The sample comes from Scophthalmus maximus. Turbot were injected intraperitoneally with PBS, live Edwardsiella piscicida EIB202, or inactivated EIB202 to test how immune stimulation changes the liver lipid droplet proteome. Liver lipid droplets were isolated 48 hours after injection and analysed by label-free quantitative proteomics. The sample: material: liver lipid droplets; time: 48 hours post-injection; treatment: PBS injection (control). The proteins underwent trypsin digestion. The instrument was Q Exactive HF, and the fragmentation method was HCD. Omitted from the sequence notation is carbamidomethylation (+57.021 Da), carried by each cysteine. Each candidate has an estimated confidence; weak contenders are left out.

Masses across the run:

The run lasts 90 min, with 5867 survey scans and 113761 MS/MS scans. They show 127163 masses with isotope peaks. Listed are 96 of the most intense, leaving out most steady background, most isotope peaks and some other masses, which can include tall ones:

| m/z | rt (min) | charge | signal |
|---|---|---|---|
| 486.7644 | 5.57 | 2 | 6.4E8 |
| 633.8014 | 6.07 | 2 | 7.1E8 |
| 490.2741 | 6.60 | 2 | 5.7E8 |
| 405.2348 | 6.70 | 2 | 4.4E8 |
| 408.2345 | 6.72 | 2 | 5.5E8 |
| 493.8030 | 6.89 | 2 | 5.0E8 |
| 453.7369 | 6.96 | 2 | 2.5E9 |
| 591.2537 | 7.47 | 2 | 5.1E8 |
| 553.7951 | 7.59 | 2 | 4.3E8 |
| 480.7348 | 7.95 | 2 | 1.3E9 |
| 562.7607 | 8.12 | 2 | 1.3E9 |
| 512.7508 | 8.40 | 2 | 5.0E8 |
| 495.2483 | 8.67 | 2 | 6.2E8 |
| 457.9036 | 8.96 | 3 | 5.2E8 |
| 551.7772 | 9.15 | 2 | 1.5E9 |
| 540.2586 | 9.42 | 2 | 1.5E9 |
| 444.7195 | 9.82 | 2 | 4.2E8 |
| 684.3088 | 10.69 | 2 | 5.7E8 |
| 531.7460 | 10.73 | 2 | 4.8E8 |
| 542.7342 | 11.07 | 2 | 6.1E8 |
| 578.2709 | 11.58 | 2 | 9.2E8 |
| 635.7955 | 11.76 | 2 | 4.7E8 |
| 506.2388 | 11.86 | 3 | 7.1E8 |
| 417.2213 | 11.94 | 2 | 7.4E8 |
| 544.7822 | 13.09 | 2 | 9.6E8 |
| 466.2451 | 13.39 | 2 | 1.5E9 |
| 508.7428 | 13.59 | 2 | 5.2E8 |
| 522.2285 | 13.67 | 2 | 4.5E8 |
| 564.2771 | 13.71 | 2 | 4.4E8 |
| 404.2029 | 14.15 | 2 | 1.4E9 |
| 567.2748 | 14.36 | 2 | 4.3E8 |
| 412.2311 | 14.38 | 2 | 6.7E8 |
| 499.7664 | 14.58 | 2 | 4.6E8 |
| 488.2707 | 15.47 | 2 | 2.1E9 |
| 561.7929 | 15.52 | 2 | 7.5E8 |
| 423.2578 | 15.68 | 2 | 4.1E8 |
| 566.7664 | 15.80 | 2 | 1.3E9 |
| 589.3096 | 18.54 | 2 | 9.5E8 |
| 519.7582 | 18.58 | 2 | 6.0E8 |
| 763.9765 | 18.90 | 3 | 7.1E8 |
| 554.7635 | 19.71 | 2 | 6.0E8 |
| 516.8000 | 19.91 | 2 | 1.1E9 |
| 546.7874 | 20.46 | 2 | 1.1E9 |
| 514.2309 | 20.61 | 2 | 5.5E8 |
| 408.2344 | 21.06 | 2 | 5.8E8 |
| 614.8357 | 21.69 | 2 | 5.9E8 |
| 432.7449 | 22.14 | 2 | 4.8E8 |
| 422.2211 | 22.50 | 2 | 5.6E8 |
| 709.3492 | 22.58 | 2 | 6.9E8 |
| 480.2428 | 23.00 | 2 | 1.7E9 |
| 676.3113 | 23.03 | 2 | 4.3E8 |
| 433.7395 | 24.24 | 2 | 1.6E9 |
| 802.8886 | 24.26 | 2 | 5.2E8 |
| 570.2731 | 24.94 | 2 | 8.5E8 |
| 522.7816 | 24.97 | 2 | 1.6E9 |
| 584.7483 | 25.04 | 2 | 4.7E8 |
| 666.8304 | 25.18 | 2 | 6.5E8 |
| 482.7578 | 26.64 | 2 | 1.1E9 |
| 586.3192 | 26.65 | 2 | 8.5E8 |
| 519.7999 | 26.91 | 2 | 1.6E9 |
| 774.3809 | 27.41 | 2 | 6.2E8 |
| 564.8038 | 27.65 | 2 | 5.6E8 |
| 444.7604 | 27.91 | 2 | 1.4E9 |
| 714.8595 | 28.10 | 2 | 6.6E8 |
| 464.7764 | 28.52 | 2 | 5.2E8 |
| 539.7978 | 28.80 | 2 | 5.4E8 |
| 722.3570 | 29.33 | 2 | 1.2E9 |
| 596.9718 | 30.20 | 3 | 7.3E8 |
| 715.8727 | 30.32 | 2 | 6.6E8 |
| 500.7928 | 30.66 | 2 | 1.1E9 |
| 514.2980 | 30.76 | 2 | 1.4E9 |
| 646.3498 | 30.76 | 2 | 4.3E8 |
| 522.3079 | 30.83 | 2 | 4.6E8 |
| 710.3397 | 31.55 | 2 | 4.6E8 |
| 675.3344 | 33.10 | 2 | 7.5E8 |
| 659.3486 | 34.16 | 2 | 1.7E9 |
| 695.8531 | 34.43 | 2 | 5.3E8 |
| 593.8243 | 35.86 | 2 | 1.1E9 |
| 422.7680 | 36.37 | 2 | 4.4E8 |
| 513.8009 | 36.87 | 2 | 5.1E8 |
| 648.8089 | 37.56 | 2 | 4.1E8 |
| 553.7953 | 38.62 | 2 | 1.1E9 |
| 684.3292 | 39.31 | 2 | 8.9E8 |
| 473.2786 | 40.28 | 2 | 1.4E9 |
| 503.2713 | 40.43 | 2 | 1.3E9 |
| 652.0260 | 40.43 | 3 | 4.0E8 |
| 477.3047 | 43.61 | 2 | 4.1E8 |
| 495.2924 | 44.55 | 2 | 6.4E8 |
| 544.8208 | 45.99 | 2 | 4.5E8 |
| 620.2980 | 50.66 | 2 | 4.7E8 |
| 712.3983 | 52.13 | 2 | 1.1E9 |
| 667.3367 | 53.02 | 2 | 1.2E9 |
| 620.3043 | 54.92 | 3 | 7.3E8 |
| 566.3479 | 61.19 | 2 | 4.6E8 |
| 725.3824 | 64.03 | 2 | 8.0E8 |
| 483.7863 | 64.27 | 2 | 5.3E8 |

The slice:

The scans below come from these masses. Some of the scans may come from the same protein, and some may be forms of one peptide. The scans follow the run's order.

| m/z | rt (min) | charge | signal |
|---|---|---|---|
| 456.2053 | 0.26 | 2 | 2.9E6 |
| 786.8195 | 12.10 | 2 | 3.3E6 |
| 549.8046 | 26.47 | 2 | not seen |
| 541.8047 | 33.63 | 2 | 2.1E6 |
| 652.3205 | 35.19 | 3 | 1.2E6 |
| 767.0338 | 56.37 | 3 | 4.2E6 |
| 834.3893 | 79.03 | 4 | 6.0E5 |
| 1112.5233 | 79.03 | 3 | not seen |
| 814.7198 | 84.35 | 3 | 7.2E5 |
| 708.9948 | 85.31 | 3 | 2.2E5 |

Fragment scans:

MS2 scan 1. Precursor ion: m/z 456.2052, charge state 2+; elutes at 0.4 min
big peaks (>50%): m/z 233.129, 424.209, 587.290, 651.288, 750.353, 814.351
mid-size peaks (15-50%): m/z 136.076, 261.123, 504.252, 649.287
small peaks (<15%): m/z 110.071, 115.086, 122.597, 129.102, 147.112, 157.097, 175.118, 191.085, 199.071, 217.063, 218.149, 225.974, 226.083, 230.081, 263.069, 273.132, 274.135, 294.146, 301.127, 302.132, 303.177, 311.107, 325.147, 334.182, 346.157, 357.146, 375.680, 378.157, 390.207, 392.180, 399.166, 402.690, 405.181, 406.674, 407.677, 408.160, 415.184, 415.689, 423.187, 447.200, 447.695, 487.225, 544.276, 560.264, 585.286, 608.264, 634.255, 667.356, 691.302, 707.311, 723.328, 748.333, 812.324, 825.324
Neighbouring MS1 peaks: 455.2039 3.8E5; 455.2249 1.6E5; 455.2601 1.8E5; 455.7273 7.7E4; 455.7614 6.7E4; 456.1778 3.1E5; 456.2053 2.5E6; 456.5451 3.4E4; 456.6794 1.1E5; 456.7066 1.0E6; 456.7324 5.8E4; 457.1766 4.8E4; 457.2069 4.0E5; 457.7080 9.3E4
ID: PYM[+15.9949]NSQR - almost certain, 99%
From: Group XIIB secretory phospholipase A2-like protein (SMAX5B_001575, A0A2U9BQ15)
Ions assigned: 233.13 -> a2; 814.35 -> y6; 750.35 -> y6-CH4SO; 587.29 -> y5-CH4SO; 651.29 -> y5; 424.21 -> precursor-CH4SO(2+); 504.25 -> y4; 261.12 -> b2; 136.08 -> imm(Y); 407.68 -> y6(2+); 408.16 -> b3; 175.12 -> y1; 447.70 -> precursor-NH3(2+); 390.21 -> y3; 447.20 -> precursor-H2O(2+); 375.68 -> y6-CH4SO(2+); 487.23 -> y4-NH3; 399.17 -> y6-NH3(2+); 303.18 -> y2; 634.26 -> y5-NH3; 311.11 -> int(YM[+15.9949])

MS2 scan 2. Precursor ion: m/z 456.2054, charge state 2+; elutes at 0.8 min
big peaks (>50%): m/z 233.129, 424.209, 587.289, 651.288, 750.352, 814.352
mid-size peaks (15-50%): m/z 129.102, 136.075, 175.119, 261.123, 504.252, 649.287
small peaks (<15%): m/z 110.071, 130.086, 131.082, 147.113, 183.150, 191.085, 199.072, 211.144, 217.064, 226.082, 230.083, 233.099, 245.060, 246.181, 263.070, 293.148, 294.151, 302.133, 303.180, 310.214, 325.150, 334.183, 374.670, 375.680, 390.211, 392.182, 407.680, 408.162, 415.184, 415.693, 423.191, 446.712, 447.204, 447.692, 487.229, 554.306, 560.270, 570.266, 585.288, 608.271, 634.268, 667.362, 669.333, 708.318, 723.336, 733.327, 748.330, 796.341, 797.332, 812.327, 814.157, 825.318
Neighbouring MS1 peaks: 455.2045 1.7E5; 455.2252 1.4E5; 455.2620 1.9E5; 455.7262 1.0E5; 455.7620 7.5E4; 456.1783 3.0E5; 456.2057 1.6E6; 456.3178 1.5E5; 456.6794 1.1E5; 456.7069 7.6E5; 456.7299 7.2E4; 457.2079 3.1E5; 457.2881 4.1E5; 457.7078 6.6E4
Same precursor as scan 1 and at about the same time. Shared peaks include that scan's b3, y1, y2, y3, y4, y5, y6 and y6(2+).
ID: PYM[+15.9949]NSQR - almost certain, 99%
From: Group XIIB secretory phospholipase A2-like protein (SMAX5B_001575, A0A2U9BQ15)
Ions assigned: 233.13 -> a2; 814.35 -> y6; 651.29 -> y5; 750.35 -> y6-CH4SO; 587.29 -> y5-CH4SO; 424.21 -> precursor-CH4SO(2+); 504.25 -> y4; 261.12 -> b2; 136.08 -> imm(Y); 175.12 -> y1; 447.20 -> precursor-H2O(2+); 407.68 -> y6(2+); 408.16 -> b3; 447.69 -> precursor-NH3(2+); 390.21 -> y3; 375.68 -> y6-CH4SO(2+); 487.23 -> y4-NH3; 303.18 -> y2; 797.33 -> y6-NH3; 796.34 -> y6-H2O

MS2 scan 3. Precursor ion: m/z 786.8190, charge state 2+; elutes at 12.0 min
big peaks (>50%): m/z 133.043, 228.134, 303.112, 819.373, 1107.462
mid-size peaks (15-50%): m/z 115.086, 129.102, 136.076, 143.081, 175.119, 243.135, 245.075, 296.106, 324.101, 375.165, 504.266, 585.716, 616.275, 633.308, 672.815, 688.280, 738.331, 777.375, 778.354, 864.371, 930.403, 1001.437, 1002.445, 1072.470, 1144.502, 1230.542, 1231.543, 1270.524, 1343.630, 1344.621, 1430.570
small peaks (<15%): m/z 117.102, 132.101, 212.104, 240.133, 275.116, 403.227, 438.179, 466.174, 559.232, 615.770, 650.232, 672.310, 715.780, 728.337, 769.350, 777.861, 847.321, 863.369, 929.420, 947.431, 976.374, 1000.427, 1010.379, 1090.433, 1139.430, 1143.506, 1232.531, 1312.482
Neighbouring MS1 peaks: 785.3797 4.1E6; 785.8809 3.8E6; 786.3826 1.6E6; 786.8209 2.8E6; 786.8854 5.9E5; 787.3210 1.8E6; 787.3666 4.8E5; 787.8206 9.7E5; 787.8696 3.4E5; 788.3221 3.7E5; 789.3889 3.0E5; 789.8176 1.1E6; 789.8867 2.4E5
ID: AACYCQGEEKDEL - almost certain, 99%
From: Group XIIB secretory phospholipase A2-like protein (SMAX5B_001575, A0A2U9BQ15)
Ions assigned: 133.04 -> imm(C(cam)); 303.11 -> b3; 1107.46 -> y9; 819.37 -> y7; 1270.52 -> y10; 504.27 -> y4; 930.40 -> y8-NH3; 115.09 -> a2; 143.08 -> b2; 136.08 -> imm(Y); 243.14 -> y2-H2O; 633.31 -> y5; 947.43 -> y8; 1090.43 -> y9-NH3; 275.12 -> a3; 715.78 -> y11(2+); 1312.48 -> b11; 929.42 -> y8-H2O; 466.17 -> b4; 438.18 -> a4; 132.10 -> y1

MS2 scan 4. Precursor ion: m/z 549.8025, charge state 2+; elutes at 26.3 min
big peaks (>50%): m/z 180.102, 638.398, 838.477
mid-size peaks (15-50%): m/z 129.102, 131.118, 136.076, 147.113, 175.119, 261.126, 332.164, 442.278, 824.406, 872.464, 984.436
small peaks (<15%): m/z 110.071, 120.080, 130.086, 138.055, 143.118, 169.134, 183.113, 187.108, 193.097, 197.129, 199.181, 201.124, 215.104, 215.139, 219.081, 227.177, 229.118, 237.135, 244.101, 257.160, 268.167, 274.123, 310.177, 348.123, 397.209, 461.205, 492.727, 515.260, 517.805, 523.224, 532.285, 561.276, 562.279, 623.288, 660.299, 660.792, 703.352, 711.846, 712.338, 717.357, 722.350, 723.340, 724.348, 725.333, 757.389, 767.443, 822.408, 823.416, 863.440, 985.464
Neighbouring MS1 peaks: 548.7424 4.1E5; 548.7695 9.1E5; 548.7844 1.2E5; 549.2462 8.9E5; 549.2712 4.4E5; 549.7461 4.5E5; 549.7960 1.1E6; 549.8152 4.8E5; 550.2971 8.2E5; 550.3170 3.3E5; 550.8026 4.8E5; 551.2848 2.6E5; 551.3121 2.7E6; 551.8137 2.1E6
ID: LM[+15.9949]AEPVPGIR - almost certain, 99%
From: diphosphoinositol-polyphosphate diphosphatase (F2P81_007169, A0A6A4TEK4)
Ions assigned: 638.40 -> y6; 838.48 -> y8; 261.13 -> b2; 175.12 -> y1; 442.28 -> y4; 332.16 -> b3; 767.44 -> y7; 197.13 -> b2-CH4SO; 517.81 -> precursor-CH4SO(2+); 348.12 -> int(M[+15.9949]AE); 397.21 -> b4-CH4SO; 461.21 -> b4; 268.17 -> b3-CH4SO

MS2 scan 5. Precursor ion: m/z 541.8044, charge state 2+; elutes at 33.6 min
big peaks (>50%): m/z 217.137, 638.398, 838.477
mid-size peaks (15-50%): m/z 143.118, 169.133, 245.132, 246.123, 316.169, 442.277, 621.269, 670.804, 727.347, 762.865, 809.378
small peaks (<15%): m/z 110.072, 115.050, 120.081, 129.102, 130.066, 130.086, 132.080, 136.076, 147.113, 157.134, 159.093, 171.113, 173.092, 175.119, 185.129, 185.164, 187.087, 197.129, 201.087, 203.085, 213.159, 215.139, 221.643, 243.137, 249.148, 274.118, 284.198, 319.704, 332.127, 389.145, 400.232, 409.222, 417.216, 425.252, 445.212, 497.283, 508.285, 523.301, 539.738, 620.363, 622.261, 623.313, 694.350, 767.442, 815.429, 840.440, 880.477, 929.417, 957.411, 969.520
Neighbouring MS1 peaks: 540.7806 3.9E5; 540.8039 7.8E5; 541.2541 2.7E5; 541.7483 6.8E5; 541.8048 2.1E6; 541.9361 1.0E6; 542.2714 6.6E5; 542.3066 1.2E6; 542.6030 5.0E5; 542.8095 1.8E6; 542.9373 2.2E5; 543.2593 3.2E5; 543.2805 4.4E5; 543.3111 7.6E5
Against scan 4, this peptide measures about 16.00 Da lighter. Recurring here: scan 4's y1, y4, y6, y7 and y8. Moved by the same mass: that scan's b2 to 245.13, b3 to 316.17, b4 to 445.21.
ID: LMAEPVPGIR - almost certain, 99%
From: diphosphoinositol-polyphosphate diphosphatase (F2P81_007169, A0A6A4TEK4)
Ions assigned: 638.40 -> y6; 838.48 -> y8; 217.14 -> a2; 169.13 -> int(PV-CO); 245.13 -> b2; 442.28 -> y4; 316.17 -> b3; 143.12 -> int(GI-CO); 767.44 -> y7; 171.11 -> int(GI); 175.12 -> y1; 197.13 -> int(PV); 969.52 -> y9; 201.09 -> int(AE); 425.25 -> y4-NH3; 319.70 -> y6(2+); 332.13 -> int(MAE); 203.09 -> int(MA); 173.09 -> int(AE-CO); 445.21 -> b4; 417.22 -> a4

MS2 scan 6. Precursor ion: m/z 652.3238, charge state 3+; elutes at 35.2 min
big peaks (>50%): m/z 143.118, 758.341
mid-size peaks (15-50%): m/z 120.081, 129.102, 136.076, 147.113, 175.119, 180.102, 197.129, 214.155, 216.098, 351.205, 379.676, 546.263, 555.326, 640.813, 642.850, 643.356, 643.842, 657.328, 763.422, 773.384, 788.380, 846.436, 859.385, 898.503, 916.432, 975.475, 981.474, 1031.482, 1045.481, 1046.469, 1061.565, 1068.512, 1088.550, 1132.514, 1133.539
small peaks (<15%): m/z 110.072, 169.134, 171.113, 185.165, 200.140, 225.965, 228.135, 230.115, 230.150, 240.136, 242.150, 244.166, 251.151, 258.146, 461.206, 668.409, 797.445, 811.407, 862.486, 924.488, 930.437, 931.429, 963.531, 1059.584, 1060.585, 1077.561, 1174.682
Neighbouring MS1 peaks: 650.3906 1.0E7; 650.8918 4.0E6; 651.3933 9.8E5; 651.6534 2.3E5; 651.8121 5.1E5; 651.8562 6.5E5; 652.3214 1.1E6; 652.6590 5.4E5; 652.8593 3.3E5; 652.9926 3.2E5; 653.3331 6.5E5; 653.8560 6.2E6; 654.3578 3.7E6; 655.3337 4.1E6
ID: LM[+15.9949]AEPVPGITATPDEGNAR - almost certain, 99%
From: a variant or close relative of diphosphoinositol-polyphosphate diphosphatase (F2P81_007169, A0A6A4TEK4)
Ions assigned: 758.34 -> y7; 657.33 -> b6; 859.39 -> y8; 197.13 -> b2-CH4SO; 640.81 -> y13-H2O(2+); 1031.48 -> y10; 379.68 -> y7(2+); 546.26 -> y5; 175.12 -> y1; 811.41 -> b8; 930.44 -> y9; 461.21 -> b4; 924.49 -> b9

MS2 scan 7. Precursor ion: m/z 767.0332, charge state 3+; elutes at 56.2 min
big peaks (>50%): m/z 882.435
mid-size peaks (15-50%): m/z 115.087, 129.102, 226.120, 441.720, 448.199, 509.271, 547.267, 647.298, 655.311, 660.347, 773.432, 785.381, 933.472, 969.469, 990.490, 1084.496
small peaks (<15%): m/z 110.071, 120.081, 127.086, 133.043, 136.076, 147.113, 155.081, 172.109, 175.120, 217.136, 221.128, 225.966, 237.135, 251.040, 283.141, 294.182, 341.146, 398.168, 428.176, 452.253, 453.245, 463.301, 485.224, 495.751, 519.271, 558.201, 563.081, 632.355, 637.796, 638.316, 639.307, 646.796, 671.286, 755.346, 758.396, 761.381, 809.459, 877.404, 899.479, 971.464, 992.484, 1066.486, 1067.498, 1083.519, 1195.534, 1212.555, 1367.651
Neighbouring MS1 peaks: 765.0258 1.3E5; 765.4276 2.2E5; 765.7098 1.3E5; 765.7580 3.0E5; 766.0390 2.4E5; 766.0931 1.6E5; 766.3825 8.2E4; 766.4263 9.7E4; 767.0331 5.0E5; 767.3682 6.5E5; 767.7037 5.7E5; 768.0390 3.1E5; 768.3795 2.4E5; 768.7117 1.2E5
ID: YFHVIICGPQDSPFEGGTFK - almost certain, 99%
From: diphosphoinositol-polyphosphate diphosphatase (F2P81_007169, A0A6A4TEK4)
Ions assigned: 882.44 -> y8; 1084.50 -> y10; 660.35 -> b5; 547.27 -> b4; 990.49 -> b8; 773.43 -> b6; 969.47 -> y9; 448.20 -> b3; 441.72 -> y8(2+); 655.31 -> y12(2+); 129.10 -> y1-H2O; 785.38 -> y7; 509.27 -> y5; 933.47 -> b7; 226.12 -> int(PQ); 647.30 -> y12-NH3(2+) M+1; 283.14 -> a2; 120.08 -> imm(F); 638.32 -> y6; 110.07 -> imm(H); 136.08 -> imm(Y); 1195.53 -> y11-NH3; 341.15 -> int(PQD); 646.80 -> y12-NH3(2+); 133.04 -> imm(C(cam)); 147.11 -> y1; 1212.56 -> y11; 632.36 -> a5; 398.17 -> int(GPQD); 1067.50 -> y10-H2O M+1; 1066.49 -> y10-H2O; 294.18 -> y2; 452.25 -> y4; 495.75 -> b8(2+); 155.08 -> int(GP); 428.18 -> int(PQDS); 519.27 -> a4; 237.14 -> int(HV); 463.30 -> int(HVII); 127.09 -> int(GP-CO)

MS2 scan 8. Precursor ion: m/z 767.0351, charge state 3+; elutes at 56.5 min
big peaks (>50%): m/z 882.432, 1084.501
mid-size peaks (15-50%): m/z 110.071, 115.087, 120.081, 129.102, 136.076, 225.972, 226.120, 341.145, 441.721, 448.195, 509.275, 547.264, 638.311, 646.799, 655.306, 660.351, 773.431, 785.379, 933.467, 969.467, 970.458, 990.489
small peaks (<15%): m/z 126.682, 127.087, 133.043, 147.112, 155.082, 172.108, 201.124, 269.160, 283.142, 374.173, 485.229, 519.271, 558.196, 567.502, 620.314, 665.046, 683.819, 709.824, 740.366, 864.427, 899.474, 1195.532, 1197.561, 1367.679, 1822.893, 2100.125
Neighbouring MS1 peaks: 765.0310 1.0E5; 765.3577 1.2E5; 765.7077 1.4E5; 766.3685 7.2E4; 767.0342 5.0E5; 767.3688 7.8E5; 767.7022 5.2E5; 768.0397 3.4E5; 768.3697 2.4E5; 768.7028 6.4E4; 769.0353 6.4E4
The same precursor as scan 7 and at about the same time. Shared peaks include scan 7's y5, y6, y7, y8, y8(2+), y9, y10 and y12(2+).
ID: YFHVIICGPQDSPFEGGTFK - almost certain, 99%
From: diphosphoinositol-polyphosphate diphosphatase (F2P81_007169, A0A6A4TEK4)
Ions assigned: 882.43 -> y8; 1084.50 -> y10; 547.26 -> b4; 660.35 -> b5; 969.47 -> y9; 990.49 -> b8; 773.43 -> b6; 441.72 -> y8(2+); 655.31 -> y12(2+); 448.20 -> b3; 933.47 -> b7; 646.80 -> y12-NH3(2+); 226.12 -> int(PQ); 136.08 -> imm(Y); 509.28 -> y5; 638.31 -> y6; 785.38 -> y7; 110.07 -> imm(H); 129.10 -> y1-H2O; 120.08 -> imm(F); 341.15 -> int(PQD); 133.04 -> imm(C(cam)); 1195.53 -> y11-NH3; 620.31 -> y6-H2O; 127.09 -> int(GP-CO); 519.27 -> a4; 155.08 -> int(GP); 283.14 -> a2; 147.11 -> y1; 864.43 -> y8-H2O; 683.82 -> y13(2+); 374.17 -> int(PFE); 485.23 -> y9(2+)

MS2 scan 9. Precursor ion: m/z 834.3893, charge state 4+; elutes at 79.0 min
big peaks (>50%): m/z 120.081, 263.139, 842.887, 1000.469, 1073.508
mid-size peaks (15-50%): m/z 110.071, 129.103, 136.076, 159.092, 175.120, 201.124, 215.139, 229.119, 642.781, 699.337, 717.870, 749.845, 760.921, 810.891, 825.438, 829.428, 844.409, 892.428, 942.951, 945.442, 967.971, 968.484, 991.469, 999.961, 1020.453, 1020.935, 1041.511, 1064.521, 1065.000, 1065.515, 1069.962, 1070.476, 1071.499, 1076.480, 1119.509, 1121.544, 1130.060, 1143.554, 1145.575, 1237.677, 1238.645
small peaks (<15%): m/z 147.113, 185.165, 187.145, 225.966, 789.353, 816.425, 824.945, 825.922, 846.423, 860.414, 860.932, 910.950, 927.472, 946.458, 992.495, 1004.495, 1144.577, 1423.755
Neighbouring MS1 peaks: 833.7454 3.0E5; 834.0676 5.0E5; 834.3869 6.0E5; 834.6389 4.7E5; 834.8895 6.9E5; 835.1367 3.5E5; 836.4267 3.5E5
ID: VEACETVADTLFNTVWTLGCRPYM[+15.9949]NSQR - highly likely, 90%
From: Group XIIB secretory phospholipase A2-like protein (SMAX5B_001575, A0A2U9BQ15)
Ions assigned: 842.89 -> y13(2+); 120.08 -> imm(F); 1073.51 -> y17(2+); 1000.47 -> y16(2+) M+1; 749.85 -> y12(2+); 999.96 -> y16(2+); 642.78 -> y10(2+); 892.43 -> y14(2+); 229.12 -> b2; 810.89 -> y13-CH4SO(2+); 136.08 -> imm(Y); 1065.00 -> y17-NH3(2+); 991.47 -> y16-NH3(2+); 201.12 -> a2; 1041.51 -> y17-CH4SO(2+); 699.34 -> y11(2+); 942.95 -> y15(2+); 175.12 -> y1; 1121.54 -> y18-NH3(2+); 215.14 -> int(TL); 159.09 -> imm(W); 967.97 -> y16-CH4SO(2+); 1130.06 -> y18(2+); 789.35 -> b7; 187.15 -> int(TL-CO); 910.95 -> y15-CH4SO(2+)

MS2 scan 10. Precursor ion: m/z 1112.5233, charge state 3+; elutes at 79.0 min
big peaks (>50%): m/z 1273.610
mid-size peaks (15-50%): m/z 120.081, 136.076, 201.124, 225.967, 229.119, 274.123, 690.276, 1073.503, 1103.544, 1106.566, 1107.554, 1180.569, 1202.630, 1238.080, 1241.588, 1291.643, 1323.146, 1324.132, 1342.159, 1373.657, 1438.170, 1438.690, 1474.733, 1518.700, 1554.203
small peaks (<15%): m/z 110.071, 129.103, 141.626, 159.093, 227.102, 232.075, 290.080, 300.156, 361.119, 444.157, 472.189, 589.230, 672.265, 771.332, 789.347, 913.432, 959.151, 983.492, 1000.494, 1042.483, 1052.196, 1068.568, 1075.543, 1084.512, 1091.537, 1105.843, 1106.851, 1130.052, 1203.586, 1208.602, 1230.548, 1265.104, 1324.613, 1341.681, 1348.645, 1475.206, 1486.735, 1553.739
ID: VEACETVADTLFNTVWTLGCRPYM[+15.9949]NSQR picked at isotope +1 - highly likely, 85%
From: Group XIIB secretory phospholipase A2-like protein (SMAX5B_001575, A0A2U9BQ15)
Ions assigned: 1273.61 -> y21(2+); 1238.08 -> y20(2+); 1373.66 -> y23(2+); 1323.15 -> y22(2+); 1180.57 -> y19(2+); 229.12 -> b2; 1073.50 -> y17(2+); 120.08 -> imm(F); 1438.17 -> y24(2+); 136.08 -> imm(Y); 690.28 -> b6; 201.12 -> a2; 1553.74 -> y26(2+); 1130.05 -> y18(2+); 1265.10 -> y21-NH3(2+); 672.27 -> b6-H2O; 361.12 -> int(EAC); 771.33 -> b7-H2O; 1203.59 -> b21-H2O(2+); 789.35 -> b7; 300.16 -> b3; 589.23 -> b5; 290.08 -> int(CE); 232.08 -> int(AC); 159.09 -> imm(W)

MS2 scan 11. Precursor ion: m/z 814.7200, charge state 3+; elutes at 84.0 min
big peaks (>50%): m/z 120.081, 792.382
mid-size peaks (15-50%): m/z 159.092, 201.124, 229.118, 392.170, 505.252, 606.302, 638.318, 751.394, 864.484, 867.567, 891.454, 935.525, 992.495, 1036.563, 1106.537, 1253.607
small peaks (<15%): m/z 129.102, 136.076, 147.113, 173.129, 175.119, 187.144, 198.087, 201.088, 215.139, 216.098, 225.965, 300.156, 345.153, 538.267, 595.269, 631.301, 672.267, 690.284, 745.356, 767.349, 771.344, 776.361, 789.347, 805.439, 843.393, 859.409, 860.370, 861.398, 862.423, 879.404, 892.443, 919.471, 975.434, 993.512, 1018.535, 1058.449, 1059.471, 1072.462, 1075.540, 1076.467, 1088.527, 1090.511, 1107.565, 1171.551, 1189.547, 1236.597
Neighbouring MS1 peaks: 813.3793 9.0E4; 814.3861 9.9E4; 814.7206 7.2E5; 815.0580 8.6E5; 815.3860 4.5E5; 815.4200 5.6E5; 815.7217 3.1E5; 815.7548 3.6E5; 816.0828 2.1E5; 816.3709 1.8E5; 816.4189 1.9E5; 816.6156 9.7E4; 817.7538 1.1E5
Against scan 9, the neutral mass is about 892.39 Da lighter. Shared peaks include that scan's b2, b7 and y1.
ID: VEACETVADTLFNTVWTLGCR - almost certain, 99%
From: Group XIIB secretory phospholipase A2-like protein (SMAX5B_001575, A0A2U9BQ15)
Ions assigned: 792.38 -> y6; 120.08 -> imm(F); 606.30 -> y5; 891.45 -> y7; 1106.54 -> y9; 229.12 -> b2; 992.50 -> y8; 1253.61 -> y10; 392.17 -> y3; 201.12 -> a2; 505.25 -> y4; 159.09 -> imm(W); 1058.45 -> b10-H2O; 215.14 -> int(TL); 1076.47 -> b10; 1236.60 -> y10-NH3; 690.28 -> b6; 187.14 -> int(TL-CO); 175.12 -> y1; 789.35 -> b7; 1088.53 -> y9-H2O; 1171.55 -> b11-H2O; 300.16 -> b3; 771.34 -> b7-H2O; 860.37 -> b8; 672.27 -> b6-H2O; 1189.55 -> b11; 198.09 -> int(NT-H2O); 201.09 -> int(EA); 216.10 -> int(NT)

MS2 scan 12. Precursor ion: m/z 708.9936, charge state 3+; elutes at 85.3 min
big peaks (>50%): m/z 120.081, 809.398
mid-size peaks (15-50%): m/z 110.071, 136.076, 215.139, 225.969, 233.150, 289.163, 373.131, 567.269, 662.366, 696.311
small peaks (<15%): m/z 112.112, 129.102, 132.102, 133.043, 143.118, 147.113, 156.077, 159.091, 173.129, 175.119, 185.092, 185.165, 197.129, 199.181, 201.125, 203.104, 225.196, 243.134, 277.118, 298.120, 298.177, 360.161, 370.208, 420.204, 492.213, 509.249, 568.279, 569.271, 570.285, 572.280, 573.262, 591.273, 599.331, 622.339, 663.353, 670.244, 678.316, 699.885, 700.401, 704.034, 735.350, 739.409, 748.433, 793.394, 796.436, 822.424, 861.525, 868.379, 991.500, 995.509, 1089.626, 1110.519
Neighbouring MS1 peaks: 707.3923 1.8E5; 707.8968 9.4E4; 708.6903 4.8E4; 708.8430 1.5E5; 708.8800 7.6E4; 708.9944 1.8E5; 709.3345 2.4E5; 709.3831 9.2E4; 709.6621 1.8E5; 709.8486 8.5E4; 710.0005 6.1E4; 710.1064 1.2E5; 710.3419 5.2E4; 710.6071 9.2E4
ID: GGFETVGGYFDSVLEFMGGR - almost certain, 99%
From: Group XIIB secretory phospholipase A2-like protein (SMAX5B_001575, A0A2U9BQ15)
Ions assigned: 120.08 -> imm(F); 809.40 -> y7; 696.31 -> y6; 567.27 -> y5; 136.08 -> imm(Y); 289.16 -> y3; 215.14 -> int(LE-CO); 243.13 -> int(LE); 420.20 -> y4; 175.12 -> y1; 1110.52 -> y10; 201.13 -> int(TV); 573.26 -> b6-H2O; 995.51 -> y9; 173.13 -> int(TV-CO); 492.21 -> b5; 678.32 -> y6-H2O; 591.27 -> b6; 277.12 -> int(FE); 868.38 -> b9

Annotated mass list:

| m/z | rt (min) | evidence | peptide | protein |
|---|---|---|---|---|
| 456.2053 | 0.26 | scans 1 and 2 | PYM[+15.9949]NSQR | Group XIIB secretory phospholipase A2-like protein (A0A2U9BQ15) |
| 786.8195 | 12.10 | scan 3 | AACYCQGEEKDEL | Group XIIB secretory phospholipase A2-like protein (A0A2U9BQ15) |
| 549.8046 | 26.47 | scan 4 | LM[+15.9949]AEPVPGIR | diphosphoinositol-polyphosphate diphosphatase (A0A6A4TEK4) |
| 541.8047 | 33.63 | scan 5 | LMAEPVPGIR | diphosphoinositol-polyphosphate diphosphatase (A0A6A4TEK4) |
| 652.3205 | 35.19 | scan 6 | LM[+15.9949]AEPVPGITATPDEGNAR | a variant or close relative of diphosphoinositol-polyphosphate diphosphatase (A0A6A4TEK4) |
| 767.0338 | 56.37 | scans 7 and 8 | YFHVIICGPQDSPFEGGTFK | diphosphoinositol-polyphosphate diphosphatase (A0A6A4TEK4) |
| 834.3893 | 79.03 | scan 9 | VEACETVADTLFNTVWTLGCRPYM[+15.9949]NSQR | Group XIIB secretory phospholipase A2-like protein (A0A2U9BQ15) |
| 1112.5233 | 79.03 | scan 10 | VEACETVADTLFNTVWTLGCRPYM[+15.9949]NSQR picked at isotope +1 | Group XIIB secretory phospholipase A2-like protein (A0A2U9BQ15) |
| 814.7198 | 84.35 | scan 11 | VEACETVADTLFNTVWTLGCR | Group XIIB secretory phospholipase A2-like protein (A0A2U9BQ15) |
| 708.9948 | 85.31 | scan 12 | GGFETVGGYFDSVLEFMGGR | Group XIIB secretory phospholipase A2-like protein (A0A2U9BQ15) |

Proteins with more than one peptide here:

- Scans 1, 2, 3, 9, 10, 11 and 12: 5 peptides of Group XIIB secretory phospholipase A2-like protein (SMAX5B_001575, A0A2U9BQ15). These scans cover residues 55-74 and 169-209 of its 209 residues.
- Scans 4, 5, 6, 7 and 8: 3 peptides of diphosphoinositol-polyphosphate diphosphatase (F2P81_007169, A0A6A4TEK4) or of its close relatives.